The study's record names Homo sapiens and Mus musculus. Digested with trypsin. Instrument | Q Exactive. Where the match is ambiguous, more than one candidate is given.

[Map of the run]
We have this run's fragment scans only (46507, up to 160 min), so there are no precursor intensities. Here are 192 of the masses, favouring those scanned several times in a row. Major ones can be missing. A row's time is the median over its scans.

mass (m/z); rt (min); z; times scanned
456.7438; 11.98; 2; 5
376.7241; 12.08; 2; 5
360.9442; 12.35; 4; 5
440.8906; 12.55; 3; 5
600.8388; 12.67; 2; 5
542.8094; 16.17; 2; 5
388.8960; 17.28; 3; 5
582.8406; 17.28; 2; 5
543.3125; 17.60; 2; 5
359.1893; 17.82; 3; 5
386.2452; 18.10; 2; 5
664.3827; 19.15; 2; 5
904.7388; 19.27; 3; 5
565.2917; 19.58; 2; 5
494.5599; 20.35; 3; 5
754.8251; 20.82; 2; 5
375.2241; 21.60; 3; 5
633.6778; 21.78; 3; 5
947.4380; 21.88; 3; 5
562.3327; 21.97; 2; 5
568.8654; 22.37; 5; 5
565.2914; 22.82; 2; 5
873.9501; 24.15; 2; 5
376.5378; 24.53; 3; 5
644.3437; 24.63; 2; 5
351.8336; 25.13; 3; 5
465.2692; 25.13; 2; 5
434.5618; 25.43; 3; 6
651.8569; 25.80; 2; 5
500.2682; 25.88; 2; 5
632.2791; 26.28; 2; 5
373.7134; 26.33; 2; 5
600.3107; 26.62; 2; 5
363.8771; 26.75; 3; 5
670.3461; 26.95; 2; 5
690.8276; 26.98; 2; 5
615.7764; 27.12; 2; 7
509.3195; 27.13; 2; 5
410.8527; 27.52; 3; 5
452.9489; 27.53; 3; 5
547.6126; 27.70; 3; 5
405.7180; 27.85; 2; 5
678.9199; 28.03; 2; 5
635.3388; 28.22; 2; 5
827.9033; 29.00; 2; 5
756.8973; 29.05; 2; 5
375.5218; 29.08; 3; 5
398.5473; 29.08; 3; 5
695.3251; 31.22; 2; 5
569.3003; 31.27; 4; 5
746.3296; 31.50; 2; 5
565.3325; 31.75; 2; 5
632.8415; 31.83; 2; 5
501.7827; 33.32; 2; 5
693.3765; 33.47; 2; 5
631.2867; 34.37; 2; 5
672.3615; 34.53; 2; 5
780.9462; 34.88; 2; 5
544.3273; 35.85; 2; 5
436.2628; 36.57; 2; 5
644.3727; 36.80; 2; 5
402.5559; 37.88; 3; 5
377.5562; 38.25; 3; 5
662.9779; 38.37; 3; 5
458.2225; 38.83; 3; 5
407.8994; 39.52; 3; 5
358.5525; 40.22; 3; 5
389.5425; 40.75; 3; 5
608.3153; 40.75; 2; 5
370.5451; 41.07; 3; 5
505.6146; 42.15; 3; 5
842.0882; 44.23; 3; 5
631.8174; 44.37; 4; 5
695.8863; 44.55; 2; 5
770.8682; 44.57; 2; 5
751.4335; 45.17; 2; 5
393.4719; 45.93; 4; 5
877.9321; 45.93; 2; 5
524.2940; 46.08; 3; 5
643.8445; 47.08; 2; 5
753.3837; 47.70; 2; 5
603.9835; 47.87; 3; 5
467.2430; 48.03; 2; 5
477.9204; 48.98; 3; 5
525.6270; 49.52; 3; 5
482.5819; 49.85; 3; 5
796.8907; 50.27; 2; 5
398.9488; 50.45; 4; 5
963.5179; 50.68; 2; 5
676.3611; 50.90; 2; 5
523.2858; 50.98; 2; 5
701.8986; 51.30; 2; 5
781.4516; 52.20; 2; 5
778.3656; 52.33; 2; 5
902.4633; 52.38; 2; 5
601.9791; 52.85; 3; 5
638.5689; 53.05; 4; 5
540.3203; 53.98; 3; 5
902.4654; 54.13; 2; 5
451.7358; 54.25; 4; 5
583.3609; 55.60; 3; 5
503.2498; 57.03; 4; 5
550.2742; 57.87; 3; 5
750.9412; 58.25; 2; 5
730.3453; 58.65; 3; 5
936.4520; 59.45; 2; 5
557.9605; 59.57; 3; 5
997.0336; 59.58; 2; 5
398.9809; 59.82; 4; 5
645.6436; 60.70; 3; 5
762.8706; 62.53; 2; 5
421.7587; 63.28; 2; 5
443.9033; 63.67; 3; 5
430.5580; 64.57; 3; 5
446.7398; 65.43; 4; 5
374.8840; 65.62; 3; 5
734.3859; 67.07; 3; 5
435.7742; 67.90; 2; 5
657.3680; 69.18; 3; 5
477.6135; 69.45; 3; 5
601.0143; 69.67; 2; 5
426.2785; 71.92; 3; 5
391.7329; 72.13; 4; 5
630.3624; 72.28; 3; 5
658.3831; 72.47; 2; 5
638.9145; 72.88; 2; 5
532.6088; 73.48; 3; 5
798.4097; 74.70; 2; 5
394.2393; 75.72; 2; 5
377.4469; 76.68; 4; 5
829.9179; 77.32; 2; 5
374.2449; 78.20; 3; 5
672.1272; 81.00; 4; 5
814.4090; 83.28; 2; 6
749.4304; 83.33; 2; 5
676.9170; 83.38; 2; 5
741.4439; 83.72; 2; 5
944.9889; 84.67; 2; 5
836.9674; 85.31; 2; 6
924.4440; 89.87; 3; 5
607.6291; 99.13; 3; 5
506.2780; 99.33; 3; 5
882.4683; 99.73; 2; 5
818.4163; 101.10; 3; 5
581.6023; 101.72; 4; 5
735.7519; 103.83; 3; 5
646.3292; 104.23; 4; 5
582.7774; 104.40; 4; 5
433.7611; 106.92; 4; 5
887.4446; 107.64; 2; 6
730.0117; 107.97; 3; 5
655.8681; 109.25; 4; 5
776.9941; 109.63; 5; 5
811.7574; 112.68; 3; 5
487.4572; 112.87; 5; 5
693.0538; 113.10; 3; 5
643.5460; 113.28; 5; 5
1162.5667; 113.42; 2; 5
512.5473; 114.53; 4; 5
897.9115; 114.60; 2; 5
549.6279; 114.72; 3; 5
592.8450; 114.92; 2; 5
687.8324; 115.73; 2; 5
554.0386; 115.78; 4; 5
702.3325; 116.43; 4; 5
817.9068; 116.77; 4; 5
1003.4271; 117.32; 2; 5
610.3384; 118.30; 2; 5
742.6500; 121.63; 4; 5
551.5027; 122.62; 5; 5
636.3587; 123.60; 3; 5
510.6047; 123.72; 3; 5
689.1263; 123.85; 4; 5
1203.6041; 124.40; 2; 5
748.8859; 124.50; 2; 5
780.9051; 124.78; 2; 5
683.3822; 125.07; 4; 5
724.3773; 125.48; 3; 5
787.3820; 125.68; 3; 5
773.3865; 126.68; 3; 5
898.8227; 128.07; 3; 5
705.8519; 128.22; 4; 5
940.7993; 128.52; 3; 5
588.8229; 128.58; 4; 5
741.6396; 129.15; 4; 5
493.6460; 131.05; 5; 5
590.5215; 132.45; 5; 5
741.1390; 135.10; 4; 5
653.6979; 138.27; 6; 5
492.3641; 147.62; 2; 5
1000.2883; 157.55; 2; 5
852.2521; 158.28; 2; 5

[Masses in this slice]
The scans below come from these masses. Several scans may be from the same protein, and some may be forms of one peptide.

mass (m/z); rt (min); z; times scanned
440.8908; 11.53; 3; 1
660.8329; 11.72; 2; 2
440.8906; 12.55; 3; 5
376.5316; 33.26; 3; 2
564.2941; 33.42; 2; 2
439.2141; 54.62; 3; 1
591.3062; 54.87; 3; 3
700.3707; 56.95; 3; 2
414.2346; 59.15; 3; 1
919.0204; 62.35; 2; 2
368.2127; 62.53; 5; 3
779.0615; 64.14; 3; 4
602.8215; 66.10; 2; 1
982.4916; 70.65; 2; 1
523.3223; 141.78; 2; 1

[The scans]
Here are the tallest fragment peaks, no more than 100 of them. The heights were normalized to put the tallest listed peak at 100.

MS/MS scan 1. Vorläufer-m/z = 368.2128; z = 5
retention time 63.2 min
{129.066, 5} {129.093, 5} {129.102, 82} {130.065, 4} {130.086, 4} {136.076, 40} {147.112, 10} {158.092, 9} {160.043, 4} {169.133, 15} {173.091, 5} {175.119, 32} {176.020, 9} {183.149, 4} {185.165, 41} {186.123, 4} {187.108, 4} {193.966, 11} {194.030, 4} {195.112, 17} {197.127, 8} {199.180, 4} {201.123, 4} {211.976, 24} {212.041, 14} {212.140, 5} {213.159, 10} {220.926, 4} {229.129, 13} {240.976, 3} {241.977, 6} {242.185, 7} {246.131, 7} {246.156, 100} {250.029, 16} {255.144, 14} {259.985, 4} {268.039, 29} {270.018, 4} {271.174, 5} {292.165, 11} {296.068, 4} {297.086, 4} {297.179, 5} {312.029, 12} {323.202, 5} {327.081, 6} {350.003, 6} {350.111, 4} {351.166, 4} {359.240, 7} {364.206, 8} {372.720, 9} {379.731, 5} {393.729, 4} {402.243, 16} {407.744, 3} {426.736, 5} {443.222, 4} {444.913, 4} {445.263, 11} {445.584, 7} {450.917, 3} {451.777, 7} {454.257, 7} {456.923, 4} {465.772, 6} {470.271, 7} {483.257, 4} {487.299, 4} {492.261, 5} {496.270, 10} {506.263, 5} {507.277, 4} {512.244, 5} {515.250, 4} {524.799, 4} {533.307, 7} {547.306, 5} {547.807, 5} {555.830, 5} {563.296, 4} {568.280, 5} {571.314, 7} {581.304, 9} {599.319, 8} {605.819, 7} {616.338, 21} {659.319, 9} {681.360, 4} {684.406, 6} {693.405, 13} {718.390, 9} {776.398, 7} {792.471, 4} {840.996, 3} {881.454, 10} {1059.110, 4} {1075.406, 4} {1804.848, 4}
Rank 1: VLKKQDAFYKEQLAR
Estimated probability: 99%
Interpreted peaks: Imm-Y (136.076), y1-NH3+ (158.092), y1+ (175.119), a2+ (185.165), b2+ (213.159), y2-NH3+ (229.129), y2+ (246.156), y3+ (359.240), y6-NH3++ (364.206), y6++ (372.720), internal KQDA (443.222), b11+++ (450.917), y7++ (454.257), b8++ (465.772), y4-NH3+ (470.271), y4+ (487.299), b9++ (547.306), b9++ 13C (547.807), y9++ (563.296), y5-NH3+ (599.319), y5+ (616.338)

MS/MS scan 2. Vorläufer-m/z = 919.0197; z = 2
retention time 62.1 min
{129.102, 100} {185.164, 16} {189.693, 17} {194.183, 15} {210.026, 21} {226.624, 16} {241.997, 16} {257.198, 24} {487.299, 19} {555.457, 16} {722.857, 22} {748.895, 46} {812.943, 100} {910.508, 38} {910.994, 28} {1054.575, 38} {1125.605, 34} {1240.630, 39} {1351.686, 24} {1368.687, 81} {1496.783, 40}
Rank 1: VLKKQDAFYKEQLAR
Estimated probability: 99%
Interpreted peaks: a2+ (185.164), internal KK (257.198), y4+ (487.299), y12++ (748.895), y13++ (812.943), prec-NH3++ (910.508), y8+ (1054.575), y9+ (1125.605), y10+ (1240.630), y11+ (1368.687), y12+ (1496.783)

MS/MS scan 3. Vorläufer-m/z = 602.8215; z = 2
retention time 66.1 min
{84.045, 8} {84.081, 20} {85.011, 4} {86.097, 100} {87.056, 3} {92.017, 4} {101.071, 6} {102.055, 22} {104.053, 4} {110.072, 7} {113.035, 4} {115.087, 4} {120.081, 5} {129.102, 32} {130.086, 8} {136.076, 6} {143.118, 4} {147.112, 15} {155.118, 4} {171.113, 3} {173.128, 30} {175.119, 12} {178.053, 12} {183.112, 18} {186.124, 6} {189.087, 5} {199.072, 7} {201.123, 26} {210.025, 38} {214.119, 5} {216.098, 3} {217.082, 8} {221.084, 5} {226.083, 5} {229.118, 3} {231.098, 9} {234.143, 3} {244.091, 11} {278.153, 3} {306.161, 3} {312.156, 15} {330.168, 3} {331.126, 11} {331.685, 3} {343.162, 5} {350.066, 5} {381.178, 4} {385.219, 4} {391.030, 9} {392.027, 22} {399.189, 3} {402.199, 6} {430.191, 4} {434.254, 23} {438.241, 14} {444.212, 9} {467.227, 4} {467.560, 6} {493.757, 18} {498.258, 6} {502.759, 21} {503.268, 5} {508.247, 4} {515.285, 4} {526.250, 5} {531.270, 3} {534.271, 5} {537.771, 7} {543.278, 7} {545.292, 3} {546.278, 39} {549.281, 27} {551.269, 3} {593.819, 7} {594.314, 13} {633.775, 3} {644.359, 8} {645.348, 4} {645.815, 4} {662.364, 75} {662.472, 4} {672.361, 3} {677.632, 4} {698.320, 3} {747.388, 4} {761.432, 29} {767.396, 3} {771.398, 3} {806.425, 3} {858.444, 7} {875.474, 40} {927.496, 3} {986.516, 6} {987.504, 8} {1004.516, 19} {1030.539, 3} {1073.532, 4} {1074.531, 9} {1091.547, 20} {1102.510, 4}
Rank 1: LSENVIDRMK
Estimated probability: 99%
Interpreted peaks: Imm-E-H2O (84.045), Imm-K-NH3 (84.081), Imm-L/I (86.097), Imm-N (87.056), Imm-E (102.055), Imm-M (104.053), y1-H2O+ (129.102), y1-NH3+ (130.086), y1+ (147.112), a2+ (173.128), b2-H2O+ (183.112), internal NV-CO (186.124), internal SE-CO (189.087), internal SE-H2O (199.072), b2+ (201.123), internal NV (214.119), internal EN-CO (216.098), internal SE (217.082), internal EN-H2O (226.083), internal ID (229.118), internal EN (244.091), y2+ (278.153), b3-H2O+ (312.156), b3+ (330.168), internal SEN (331.126), y5++ (331.685), internal ENV (343.162), internal IDR (385.219), internal SENV (430.191), y3+ (434.254), y7++ (438.241), b4+ (444.212), y8-H2O++ (493.757), y8++ (502.759), a5+ (515.285), b5-NH3+ (526.250), y4-H2O+ (531.270), b5+ (543.278), y9++ (546.278), y4+ (549.281), prec-H2O++ (593.819), y5-H2O+ (644.359), y5+ (662.364), y6+ (761.432), y7-NH3+ (858.444), y7+ (875.474), b8+ (927.496), y8+ (1004.516), y9-H2O+ (1073.532), y9-NH3+ (1074.531), y9+ (1091.547)

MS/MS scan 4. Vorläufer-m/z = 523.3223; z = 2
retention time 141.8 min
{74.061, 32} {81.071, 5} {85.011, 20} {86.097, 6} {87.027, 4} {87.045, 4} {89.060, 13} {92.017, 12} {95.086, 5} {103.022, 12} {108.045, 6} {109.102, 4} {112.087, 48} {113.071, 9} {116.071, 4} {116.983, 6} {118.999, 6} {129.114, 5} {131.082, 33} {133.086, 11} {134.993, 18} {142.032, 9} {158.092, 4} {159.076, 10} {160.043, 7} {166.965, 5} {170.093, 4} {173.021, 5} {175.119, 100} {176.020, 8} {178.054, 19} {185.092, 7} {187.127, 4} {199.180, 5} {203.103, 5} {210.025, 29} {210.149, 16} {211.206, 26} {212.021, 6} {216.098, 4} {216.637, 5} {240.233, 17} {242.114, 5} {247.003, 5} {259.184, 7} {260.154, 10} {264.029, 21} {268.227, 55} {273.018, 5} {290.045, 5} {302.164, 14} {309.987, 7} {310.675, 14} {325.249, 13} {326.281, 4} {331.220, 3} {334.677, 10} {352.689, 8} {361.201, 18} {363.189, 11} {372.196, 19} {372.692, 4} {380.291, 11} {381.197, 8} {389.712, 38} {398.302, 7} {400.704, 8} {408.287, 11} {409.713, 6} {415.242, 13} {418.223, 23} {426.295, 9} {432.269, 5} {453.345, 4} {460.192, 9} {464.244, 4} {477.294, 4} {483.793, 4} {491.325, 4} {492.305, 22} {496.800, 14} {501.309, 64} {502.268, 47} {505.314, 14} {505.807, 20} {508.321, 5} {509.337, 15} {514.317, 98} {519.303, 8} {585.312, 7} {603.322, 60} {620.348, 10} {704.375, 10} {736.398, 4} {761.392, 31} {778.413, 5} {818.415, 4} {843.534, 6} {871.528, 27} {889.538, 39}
Rank 1: (+210.20)-GGTTSTRR
Estimated probability: 90%
Interpreted peaks: Imm-T (74.061), Imm-R-NH3 (112.087), Imm-R (129.114), internal GT-CO (131.082), y1-NH3+ (158.092), internal GT (159.076), y1+ (175.119), internal TT-H2O (185.092), internal TT (203.103), a1+ (240.233), y4++ (260.154), b1+ (268.227), y5-NH3++ (302.164), y5++ (310.675), b2+ (325.249), y2+ (331.220), y6-NH3++ (352.689), y6++ (361.201), y7-NH3++ (381.197), y7++ (389.712), a3+ (398.302), b3-H2O+ (408.287), y3-NH3+ (415.242), b3+ (426.295), y3+ (432.269), y4-NH3+ (502.268), b4-H2O+ (509.337), prec-H2O++ (514.317), y4+ (519.303), y5-NH3+ (603.322), y5+ (620.348), y6-NH3+ (704.375), y7-NH3+ (761.392), y7+ (778.413), a7+ (843.534), b7+ (871.528)

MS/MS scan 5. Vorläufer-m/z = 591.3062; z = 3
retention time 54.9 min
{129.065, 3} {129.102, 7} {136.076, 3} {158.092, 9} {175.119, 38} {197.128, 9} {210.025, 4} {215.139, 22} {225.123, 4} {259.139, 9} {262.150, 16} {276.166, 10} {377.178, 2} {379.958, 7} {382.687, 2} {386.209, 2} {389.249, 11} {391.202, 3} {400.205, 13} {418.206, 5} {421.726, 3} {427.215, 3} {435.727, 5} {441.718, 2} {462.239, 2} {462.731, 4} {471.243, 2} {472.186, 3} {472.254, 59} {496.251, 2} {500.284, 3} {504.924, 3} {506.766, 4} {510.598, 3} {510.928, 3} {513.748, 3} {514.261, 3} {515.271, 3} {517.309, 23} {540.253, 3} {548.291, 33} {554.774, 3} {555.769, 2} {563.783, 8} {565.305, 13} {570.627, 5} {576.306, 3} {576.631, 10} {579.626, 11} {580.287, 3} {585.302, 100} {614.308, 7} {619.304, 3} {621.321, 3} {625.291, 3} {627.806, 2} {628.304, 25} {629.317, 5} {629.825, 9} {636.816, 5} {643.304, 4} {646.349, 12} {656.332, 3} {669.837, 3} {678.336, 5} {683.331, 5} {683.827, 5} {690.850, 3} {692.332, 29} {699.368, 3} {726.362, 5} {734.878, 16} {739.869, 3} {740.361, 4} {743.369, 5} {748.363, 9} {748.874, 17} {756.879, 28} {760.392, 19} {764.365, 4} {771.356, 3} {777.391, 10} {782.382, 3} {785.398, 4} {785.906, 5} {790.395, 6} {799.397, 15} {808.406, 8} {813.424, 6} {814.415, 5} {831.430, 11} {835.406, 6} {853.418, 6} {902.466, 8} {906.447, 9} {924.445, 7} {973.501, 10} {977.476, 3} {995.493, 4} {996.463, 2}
Rank 1: ELDRERAAANEQLTR
Estimated probability: 60%
Other contenders: DLERERAAANEQLTR [40%]
Different peptides fit this precursor.
Interpreted peaks, taking the likeliest candidate: y1-NH3+ (158.092), y1+ (175.119), a2+ (215.139), b2-H2O+ (225.123), y2-NH3+ (259.139), y2+ (276.166), y3+ (389.249), b6-H2O++ (391.202), b6++ (400.205), b7-NH3++ (427.215), b7++ (435.727), b8-H2O++ (462.239), b8-NH3++ (462.731), b8++ (471.243), y12+++ (472.254), b4-H2O+ (496.251), y4-NH3+ (500.284), b9++ (506.766), y13+++ (510.598), y13+++ 13C (510.928), b4+ (514.261), y4+ (517.309), y14+++ (548.291), b10-H2O++ (554.774), b10++ (563.783), y10++ (565.305), prec-H2O+++ (585.302), b11-H2O++ (619.304), b5-H2O+ (625.291), b11++ (628.304), y11++ (629.825), b5+ (643.304), y5+ (646.349), b12-H2O++ (683.331), b12-H2O++ 13C (683.827), b12++ (692.332), y12-NH3++ (699.368), b13-H2O++ (739.869), b13-NH3++ (740.361), y6-NH3+ (743.369), b13++ (748.874), y13-NH3++ (756.879), y6+ (760.392), b6-NH3+ (782.382), b14-H2O++ (790.395), b6+ (799.397), y7-H2O+ (813.424), y7+ (831.430), b7-NH3+ (853.418), y8+ (902.466), b8-NH3+ (924.445), y9+ (973.501), b9-NH3+ (995.493)

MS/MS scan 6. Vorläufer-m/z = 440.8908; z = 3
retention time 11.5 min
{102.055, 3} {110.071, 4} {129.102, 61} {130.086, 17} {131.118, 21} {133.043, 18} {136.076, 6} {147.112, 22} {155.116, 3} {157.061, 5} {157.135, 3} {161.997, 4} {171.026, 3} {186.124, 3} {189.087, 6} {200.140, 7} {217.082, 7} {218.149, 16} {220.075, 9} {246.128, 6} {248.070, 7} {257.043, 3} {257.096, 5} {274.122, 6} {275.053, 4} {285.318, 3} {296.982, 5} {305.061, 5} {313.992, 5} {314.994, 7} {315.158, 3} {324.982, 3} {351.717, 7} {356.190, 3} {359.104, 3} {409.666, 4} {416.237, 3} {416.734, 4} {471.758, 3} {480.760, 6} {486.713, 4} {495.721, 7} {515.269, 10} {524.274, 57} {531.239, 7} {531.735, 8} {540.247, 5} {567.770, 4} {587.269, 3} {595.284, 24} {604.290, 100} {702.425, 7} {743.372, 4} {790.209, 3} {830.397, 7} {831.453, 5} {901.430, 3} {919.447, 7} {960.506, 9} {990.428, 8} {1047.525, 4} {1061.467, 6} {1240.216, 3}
Rank 1: IC(+57.02)SEEERAKAK
Estimated probability: 99%
Interpreted peaks: Imm-E (102.055), y1-H2O+ (129.102), y1-NH3+ (130.086), Imm-C(cam) (133.043), y1+ (147.112), internal SE-CO (189.087), y2-H2O+ (200.140), internal SE (217.082), y2+ (218.149), internal C(+57.02)S-CO (220.075), a2+ (246.128), internal C(+57.02)S (248.070), b2+ (274.122), y6++ (351.717), y7++ (416.237), y8-H2O++ (471.758), y8++ (480.760), y9-H2O++ (515.269), y9++ (524.274), y10-H2O++ (595.284), y10++ (604.290), y6+ (702.425), y8+ (960.506)

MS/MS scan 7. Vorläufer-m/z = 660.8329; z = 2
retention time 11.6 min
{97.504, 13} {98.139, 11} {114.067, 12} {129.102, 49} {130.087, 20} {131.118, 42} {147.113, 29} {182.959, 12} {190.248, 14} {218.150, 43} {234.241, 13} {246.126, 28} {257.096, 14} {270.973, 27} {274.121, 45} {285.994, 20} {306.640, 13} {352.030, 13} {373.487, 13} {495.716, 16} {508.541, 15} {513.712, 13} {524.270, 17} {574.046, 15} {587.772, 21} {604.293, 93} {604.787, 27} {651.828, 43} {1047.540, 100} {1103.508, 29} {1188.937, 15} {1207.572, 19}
Same neutral mass as scan 6, in a different charge state and at about the same time. Recurring here: that scan's b2+, y1+, y2+, y9++ and y10++.
Rank 1: IC(+57.02)SEEERAKAK
Estimated probability: 90%
Interpreted peaks: y1-H2O+ (129.102), y1-NH3+ (130.087), y1+ (147.113), y2+ (218.150), a2+ (246.126), b2+ (274.121), y9++ (524.270), b10++ (587.772), y10++ (604.293), prec-H2O++ (651.828), y9+ (1047.540), b9+ (1103.508), y10+ (1207.572)

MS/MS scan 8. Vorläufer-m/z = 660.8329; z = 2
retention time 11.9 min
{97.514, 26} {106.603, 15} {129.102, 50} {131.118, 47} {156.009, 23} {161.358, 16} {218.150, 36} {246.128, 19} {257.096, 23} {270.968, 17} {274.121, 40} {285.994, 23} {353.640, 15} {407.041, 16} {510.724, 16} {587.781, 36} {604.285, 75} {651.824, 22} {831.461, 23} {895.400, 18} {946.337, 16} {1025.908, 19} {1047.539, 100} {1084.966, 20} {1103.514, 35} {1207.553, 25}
The same precursor as scan 7 and at about the same time. Recurring here: that scan's b2+, b9+, b10++, y2+, y9+, y10+ and y10++.
Rank 1: IC(+57.02)SEEERAKAK
Estimated probability: 99%
Interpreted peaks: y1-H2O+ (129.102), y2+ (218.150), a2+ (246.128), b2+ (274.121), b10++ (587.781), y10++ (604.285), prec-H2O++ (651.824), y7+ (831.461), y9+ (1047.539), b9+ (1103.514), y10+ (1207.553)

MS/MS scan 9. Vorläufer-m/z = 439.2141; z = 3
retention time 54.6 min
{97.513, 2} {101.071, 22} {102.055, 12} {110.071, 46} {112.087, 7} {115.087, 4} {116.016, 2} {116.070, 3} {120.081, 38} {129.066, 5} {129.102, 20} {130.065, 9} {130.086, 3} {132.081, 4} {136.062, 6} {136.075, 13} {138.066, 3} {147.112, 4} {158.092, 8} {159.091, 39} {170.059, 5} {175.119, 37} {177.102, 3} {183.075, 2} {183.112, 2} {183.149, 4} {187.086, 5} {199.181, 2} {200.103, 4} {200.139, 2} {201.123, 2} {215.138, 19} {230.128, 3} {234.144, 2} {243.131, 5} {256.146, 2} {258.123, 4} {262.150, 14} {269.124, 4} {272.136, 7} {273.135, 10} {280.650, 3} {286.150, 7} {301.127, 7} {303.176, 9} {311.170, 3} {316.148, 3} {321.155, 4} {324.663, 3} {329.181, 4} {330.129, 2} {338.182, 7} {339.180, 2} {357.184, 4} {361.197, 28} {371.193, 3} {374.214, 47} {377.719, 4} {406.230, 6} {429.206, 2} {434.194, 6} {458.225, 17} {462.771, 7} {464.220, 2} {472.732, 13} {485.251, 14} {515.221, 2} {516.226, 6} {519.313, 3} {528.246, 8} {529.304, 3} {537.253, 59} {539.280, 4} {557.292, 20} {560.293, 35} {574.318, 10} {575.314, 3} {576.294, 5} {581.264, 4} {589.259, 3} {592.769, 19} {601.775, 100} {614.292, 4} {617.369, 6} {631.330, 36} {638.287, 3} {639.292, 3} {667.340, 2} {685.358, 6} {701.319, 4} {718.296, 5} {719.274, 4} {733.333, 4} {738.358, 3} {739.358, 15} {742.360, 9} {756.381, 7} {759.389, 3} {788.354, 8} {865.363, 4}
Rank 1: LEERSSEFYR
Estimated probability: 99%
Interpreted peaks: Imm-E (102.055), Imm-R-NH3 (112.087), Imm-F (120.081), Imm-Y (136.075), y1-NH3+ (158.092), y1+ (175.119), a2+ (215.138), b2+ (243.131), y2-NH3+ (321.155), y2+ (338.182), y7-NH3++ (464.220), y7++ (472.732), y3+ (485.251), y8-H2O++ (528.246), y8++ (537.253), y9-H2O++ (592.769), y9++ (601.775), y4+ (614.292), y5+ (701.319), y6+ (788.354)
Likely also present: KAEEVQAWAQR, 3+, precursor 439.23. Ions: b2+ (200.139), y2+ (303.176), b3+ (329.181), y3+ (374.214), b4+ (458.225), b5+ (557.292), y4+ (560.293), y5+ (631.330), y6+ (759.389)

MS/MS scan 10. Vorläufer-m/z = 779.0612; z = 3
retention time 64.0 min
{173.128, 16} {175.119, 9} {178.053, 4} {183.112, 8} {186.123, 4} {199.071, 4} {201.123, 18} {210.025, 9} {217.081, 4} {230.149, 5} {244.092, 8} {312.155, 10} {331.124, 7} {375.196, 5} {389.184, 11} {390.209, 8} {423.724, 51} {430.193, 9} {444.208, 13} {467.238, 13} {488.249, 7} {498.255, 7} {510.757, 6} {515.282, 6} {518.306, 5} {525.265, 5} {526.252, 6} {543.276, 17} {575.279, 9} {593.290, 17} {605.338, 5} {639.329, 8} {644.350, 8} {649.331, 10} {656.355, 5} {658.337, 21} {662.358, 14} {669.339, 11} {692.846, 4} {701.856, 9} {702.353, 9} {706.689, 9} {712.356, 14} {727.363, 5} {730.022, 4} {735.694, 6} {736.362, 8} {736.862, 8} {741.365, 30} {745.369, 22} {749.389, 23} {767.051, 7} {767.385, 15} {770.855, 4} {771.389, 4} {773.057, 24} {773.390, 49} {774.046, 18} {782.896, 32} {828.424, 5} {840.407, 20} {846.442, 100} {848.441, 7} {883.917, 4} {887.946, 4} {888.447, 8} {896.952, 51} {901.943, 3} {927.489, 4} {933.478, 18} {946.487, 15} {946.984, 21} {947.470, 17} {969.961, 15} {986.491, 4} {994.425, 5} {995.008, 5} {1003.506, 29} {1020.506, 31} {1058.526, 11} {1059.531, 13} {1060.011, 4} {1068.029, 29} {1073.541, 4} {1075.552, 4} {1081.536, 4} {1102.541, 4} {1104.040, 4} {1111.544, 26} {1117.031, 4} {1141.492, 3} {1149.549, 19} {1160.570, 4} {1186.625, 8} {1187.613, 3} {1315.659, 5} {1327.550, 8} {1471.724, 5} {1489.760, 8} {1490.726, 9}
Relative to scan 3, the neutral mass is about 1130.53 Da heavier. The peaks in common include scan 3's b2+, b4+, b5+ and b8+. Shifted by that mass, divided by the ion's charge: that scan's y5++ to 896.952 (y16++ here), y7++ to 1003.506 (y18++ here), y8++ to 1068.029 (y19++ here), y9++ to 1111.544 (y20++ here).
Rank 1: LSENVIDRMKESSPSGSKSQR
Estimated probability: 99%
Interpreted peaks: a2+ (173.128), y1+ (175.119), b2-H2O+ (183.112), internal SE-H2O (199.071), b2+ (201.123), internal SE (217.081), internal EN (244.092), b3-H2O+ (312.155), internal SEN (331.124), y7++ (375.196), internal MKE (389.184), y3+ (390.209), y8++ (423.724), internal SENV (430.193), b4+ (444.208), y9++ (467.238), y10++ (510.757), a5+ (515.282), y4+ (518.306), b5-H2O+ (525.265), b5-NH3+ (526.252), b5+ (543.276), y11++ (575.279), y5+ (605.338), y12++ (639.329), y6-H2O+ (644.350), b11-H2O++ (649.331), b6+ (656.355), b11++ (658.337), y6+ (662.358), y18+++ (669.339), b12-H2O++ (692.846), b12++ (701.856), b12++ 13C (702.353), y19+++ (712.356), b13-H2O++ (736.362), b13-NH3++ (736.862), y20+++ (741.365), b13++ (745.369), y7+ (749.389), b7+ (771.389), prec-H2O+++ (773.057), prec-NH3+++ (773.390), y14++ (782.896), y8-H2O+ (828.424), y15++ (840.407), y8+ (846.442), y16-H2O++ (887.946), y16-NH3++ (888.447), y16++ (896.952), b8+ (927.489), y9+ (933.478), y17++ (946.487), y17++ 13C (946.984), y18++ (1003.506), y10+ (1020.506), b9+ (1058.526), b9+ 13C (1059.531), y19++ (1068.029), y20-H2O++ (1102.541), y20++ (1111.544), y11+ (1149.549), b10+ (1186.625), b11+ (1315.659), b13-H2O+ (1471.724)

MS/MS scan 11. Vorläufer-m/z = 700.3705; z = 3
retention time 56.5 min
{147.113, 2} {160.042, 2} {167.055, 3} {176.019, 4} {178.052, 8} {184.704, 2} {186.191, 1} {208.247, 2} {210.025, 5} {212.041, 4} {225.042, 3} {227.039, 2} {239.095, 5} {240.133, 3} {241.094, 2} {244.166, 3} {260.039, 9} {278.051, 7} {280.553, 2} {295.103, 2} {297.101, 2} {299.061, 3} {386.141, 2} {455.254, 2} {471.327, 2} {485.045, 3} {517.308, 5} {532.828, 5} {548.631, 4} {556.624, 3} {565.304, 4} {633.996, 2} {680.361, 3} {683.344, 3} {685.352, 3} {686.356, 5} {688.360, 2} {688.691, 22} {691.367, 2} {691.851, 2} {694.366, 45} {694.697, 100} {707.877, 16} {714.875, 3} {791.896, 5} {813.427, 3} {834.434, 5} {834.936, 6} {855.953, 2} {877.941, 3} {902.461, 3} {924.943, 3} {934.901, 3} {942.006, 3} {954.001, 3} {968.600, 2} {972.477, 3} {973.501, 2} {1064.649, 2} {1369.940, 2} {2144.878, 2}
Rank 1: QAKELDRERAAANEQLTR
Estimated probability: 90%
Interpreted peaks: y4+ (517.308), y10++ (565.304), b6+ (685.352), prec-H2O+++ (694.366), prec-NH3+++ (694.697), y12++ (707.877), b14++ (791.896), y7-H2O+ (813.427), y15-NH3++ (877.941), y8+ (902.461), y9+ (973.501)

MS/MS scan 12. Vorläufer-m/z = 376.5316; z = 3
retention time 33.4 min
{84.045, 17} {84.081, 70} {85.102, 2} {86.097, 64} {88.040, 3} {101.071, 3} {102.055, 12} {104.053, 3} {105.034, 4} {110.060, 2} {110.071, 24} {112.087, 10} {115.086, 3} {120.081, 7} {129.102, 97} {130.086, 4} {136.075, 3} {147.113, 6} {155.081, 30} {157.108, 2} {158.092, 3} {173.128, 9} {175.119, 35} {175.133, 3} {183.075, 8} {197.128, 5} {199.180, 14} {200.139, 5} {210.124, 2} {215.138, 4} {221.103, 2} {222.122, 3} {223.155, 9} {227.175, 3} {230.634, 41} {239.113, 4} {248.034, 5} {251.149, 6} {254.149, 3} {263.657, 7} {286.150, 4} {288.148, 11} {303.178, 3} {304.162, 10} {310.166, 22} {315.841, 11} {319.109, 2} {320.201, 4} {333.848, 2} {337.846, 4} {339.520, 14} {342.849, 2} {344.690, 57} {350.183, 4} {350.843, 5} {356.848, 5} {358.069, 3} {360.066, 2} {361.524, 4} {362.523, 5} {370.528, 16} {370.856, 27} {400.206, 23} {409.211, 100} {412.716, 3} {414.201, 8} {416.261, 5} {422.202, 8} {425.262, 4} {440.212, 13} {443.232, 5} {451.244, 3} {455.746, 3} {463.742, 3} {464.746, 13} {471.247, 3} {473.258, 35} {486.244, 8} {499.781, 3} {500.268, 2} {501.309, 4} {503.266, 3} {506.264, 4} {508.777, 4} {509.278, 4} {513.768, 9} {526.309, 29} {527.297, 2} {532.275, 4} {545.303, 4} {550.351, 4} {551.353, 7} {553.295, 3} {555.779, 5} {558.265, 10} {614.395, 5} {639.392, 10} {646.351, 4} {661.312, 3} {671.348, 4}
Rank 1: (-17.03)-QAKELDRER
Estimated probability: 99%
Interpreted peaks: a1+ (84.045), Imm-K-NH3 (84.081), Imm-L/I (86.097), Imm-D (88.040), Imm-Q (101.071), Imm-E (102.055), Imm-R-NH3 (112.087), a2+ (155.081), y1-H2O+ (157.108), y1-NH3+ (158.092), y1+ (175.119), b2+ (183.075), internal AK (200.139), y3-NH3++ (222.122), y3++ (230.634), y2-H2O+ (286.150), y4++ (288.148), y2+ (304.162), y7+++ (315.841), y8+++ (339.520), y5++ (344.690), prec-H2O+++ (370.528), prec-NH3+++ (370.856), y6-H2O++ (400.206), y6++ (409.211), b7++ (412.716), b4-H2O+ (422.202), b4+ (440.212), y3-NH3+ (443.232), y7-NH3++ (464.746), y7++ (473.258), y8-NH3++ (500.268), y8++ (508.777), y8++ 13C (509.278), b5+ (553.295), y4-NH3+ (558.265), y5-NH3+ (671.348)

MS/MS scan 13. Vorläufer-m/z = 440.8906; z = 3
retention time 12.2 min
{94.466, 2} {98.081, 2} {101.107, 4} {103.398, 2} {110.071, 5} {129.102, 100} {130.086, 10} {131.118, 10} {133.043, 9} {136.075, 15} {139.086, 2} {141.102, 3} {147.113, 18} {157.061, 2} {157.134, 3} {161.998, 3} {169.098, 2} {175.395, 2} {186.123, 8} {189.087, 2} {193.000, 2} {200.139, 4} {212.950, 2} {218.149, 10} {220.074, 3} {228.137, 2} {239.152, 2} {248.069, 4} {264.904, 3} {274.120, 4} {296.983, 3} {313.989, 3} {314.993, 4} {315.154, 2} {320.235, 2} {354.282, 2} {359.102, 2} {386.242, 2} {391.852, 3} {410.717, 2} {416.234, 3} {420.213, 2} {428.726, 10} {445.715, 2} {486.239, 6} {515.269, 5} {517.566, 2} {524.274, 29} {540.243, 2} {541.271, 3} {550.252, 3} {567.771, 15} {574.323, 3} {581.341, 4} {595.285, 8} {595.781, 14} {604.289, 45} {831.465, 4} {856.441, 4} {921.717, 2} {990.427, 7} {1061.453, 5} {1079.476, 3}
Same precursor as scan 6. Recurring here: scan 6's b2+, y1+, y2+, y7++, y9++ and y10++.
Rank 1: IC(+57.02)SEEERAKAK
Estimated probability: 99%
Interpreted peaks: Imm-K (101.107), y1-H2O+ (129.102), y1-NH3+ (130.086), Imm-C(cam) (133.043), y1+ (147.113), y2-H2O+ (200.139), y2+ (218.149), b2+ (274.120), y7++ (416.234), y9-H2O++ (515.269), y9++ (524.274), y10-H2O++ (595.285), y10-NH3++ (595.781), y10++ (604.289), y7+ (831.465)

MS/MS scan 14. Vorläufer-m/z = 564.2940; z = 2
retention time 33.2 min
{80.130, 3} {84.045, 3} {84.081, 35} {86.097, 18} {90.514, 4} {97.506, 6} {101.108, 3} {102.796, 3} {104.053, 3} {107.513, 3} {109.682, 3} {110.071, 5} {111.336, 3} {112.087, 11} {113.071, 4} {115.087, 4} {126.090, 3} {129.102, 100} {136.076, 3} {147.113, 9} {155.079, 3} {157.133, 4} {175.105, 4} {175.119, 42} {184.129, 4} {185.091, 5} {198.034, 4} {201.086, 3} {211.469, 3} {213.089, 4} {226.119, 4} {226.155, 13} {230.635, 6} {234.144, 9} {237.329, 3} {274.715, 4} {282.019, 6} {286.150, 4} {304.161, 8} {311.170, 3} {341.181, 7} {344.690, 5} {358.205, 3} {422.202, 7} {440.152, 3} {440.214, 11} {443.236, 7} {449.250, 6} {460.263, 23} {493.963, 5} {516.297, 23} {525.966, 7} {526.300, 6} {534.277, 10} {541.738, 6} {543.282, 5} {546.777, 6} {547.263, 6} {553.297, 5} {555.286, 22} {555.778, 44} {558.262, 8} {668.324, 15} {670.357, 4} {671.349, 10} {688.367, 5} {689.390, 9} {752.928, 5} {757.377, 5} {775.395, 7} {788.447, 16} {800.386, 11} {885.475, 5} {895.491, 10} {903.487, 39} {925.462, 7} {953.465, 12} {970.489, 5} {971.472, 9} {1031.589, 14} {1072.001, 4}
The same neutral mass as scan 12, at another charge and at about the same time. Recurring here: that scan's b4+, b5+, y1+, y2+ and y5++.
Rank 1: (-17.03)-QAKELDRER
Estimated probability: 99%
Interpreted peaks: a1+ (84.045), Imm-K-NH3 (84.081), Imm-L/I (86.097), Imm-K (101.108), Imm-R-NH3 (112.087), a2+ (155.079), y1+ (175.119), y2-H2O+ (286.150), y2+ (304.161), b3+ (311.170), y5++ (344.690), b4-H2O+ (422.202), b4+ (440.214), y3-NH3+ (443.236), y3+ (460.263), b5+ (553.297), prec-H2O++ (555.286), prec-NH3++ (555.778), y4-NH3+ (558.262), b6+ (668.324), y5-H2O+ (670.357), y5-NH3+ (671.349), y5+ (688.367), y6-NH3+ (800.386), b8+ (953.465)

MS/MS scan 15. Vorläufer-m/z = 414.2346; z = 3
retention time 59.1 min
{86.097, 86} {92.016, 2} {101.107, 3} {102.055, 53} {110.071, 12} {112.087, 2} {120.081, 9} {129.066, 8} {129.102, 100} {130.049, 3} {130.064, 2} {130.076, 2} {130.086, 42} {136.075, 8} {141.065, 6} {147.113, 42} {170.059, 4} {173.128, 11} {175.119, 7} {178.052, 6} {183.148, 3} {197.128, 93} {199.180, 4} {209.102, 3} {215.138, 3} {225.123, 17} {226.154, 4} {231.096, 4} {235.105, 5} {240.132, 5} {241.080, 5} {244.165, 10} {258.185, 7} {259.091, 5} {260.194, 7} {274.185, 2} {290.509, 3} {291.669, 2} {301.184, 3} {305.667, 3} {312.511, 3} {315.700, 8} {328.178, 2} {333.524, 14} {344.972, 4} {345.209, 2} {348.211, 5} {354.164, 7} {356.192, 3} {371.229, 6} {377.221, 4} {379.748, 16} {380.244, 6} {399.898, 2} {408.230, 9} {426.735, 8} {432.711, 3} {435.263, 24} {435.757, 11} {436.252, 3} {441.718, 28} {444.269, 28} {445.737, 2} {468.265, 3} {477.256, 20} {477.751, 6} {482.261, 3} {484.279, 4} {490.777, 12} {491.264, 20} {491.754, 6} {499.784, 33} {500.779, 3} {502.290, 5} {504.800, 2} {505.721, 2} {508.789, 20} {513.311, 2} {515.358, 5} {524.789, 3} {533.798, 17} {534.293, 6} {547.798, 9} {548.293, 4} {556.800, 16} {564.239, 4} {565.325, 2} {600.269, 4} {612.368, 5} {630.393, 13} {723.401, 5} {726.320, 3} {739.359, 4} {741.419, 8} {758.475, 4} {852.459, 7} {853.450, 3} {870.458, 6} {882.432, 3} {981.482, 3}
Rank 1: (-17.03)-QLEEKDRVLK
Estimated probability: 99%
Interpreted peaks: Imm-L/I (86.097), Imm-K (101.107), Imm-E (102.055), Imm-R-NH3 (112.087), y1-H2O+ (129.102), y1-NH3+ (130.086), y1+ (147.113), a2+ (197.128), b2+ (225.123), internal EE-CO (231.096), internal EE-H2O (241.080), y4++ (258.185), internal EE (259.091), y2+ (260.194), y5++ (315.700), b3+ (354.164), y6-NH3++ (371.229), y9+++ (377.221), y6++ (379.748), prec-H2O+++ (408.230), b7-H2O++ (432.711), y7-H2O++ (435.263), y7-NH3++ (435.757), b7++ (441.718), y7++ (444.269), y8-H2O++ (499.784), y8++ (508.789), y4+ (515.358), b9++ (547.798), y9++ (565.325), y5+ (630.393), b6+ (726.320), y6+ (758.475), b7+ (882.432), b8+ (981.482)

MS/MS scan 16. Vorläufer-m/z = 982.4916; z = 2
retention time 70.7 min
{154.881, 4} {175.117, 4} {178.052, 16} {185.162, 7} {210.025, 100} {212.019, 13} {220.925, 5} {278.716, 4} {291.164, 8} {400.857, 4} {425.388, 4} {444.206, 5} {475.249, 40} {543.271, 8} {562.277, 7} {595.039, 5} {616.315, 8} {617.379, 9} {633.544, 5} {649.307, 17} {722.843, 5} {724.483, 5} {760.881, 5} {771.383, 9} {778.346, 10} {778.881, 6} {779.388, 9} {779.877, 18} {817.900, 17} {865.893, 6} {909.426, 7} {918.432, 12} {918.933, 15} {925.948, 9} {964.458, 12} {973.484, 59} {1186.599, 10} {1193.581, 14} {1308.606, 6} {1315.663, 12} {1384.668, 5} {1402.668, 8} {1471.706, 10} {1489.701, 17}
Against scan 10, the neutral mass is about 371.19 Da lighter. The peaks in common include that scan's b4+, b5+, b7+, b10+ and b11+. Moved by the same mass: scan 10's y6+ to 291.164 (y3+ here), y8+ to 475.249 (y5+ here), y9+ to 562.277 (y6+ here), y10+ to 649.307 (y7+ here), y11+ to 778.346 (y8+ here).
Rank 1: LSENVIDRMKESSPSGSK
Estimated probability: 99%
Interpreted peaks: y3+ (291.164), b4+ (444.206), y5+ (475.249), b5+ (543.271), y6+ (562.277), y7+ (649.307), y14++ (760.881), b7+ (771.383), y8+ (778.346), y15++ (817.900), b17++ (909.426), y17++ (925.948), prec-H2O++ (973.484), b10+ (1186.599), y11+ (1193.581), y12+ (1308.606), b11+ (1315.663), b12-H2O+ (1384.668), b12+ (1402.668), b13-H2O+ (1471.706), b13+ (1489.701)

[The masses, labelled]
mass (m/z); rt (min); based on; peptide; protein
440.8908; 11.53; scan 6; IC(+57.02)SEEERAKAK; CHCHD3
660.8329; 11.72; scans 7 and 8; IC(+57.02)SEEERAKAK; CHCHD3
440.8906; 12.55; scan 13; IC(+57.02)SEEERAKAK; CHCHD3
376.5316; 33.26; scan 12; (-17.03)-QAKELDRER; CHCHD3
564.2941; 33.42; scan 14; (-17.03)-QAKELDRER; CHCHD3
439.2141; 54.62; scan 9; LEERSSEFYR; CHCHD3
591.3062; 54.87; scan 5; ELDRERAAANEQLTR (uncertain); CHCHD3, if the peptide is right
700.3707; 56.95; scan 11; QAKELDRERAAANEQLTR; CHCHD3
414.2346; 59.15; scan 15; (-17.03)-QLEEKDRVLK; CHCHD3
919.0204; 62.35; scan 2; VLKKQDAFYKEQLAR; CHCHD3
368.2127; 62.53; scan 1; VLKKQDAFYKEQLAR; CHCHD3
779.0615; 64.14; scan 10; LSENVIDRMKESSPSGSKSQR; CHCHD3
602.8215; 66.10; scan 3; LSENVIDRMK; CHCHD3
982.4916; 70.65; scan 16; LSENVIDRMKESSPSGSK; CHCHD3
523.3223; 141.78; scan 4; (+210.20)-GGTTSTRR; CHCHD3

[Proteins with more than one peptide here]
- Scans 1, 2, 3, 4, 6, 7, 8, 9, 10, 11, 12, 13, 14, 15 and 16: 10 peptides of MICOS complex subunit MIC19 (CHCHD3, Q9NX63). These scans cover residues 2-9, 28-48, 87-104, 111-121 and 126-157 of its 227 residues. Scan 5 may belong here too.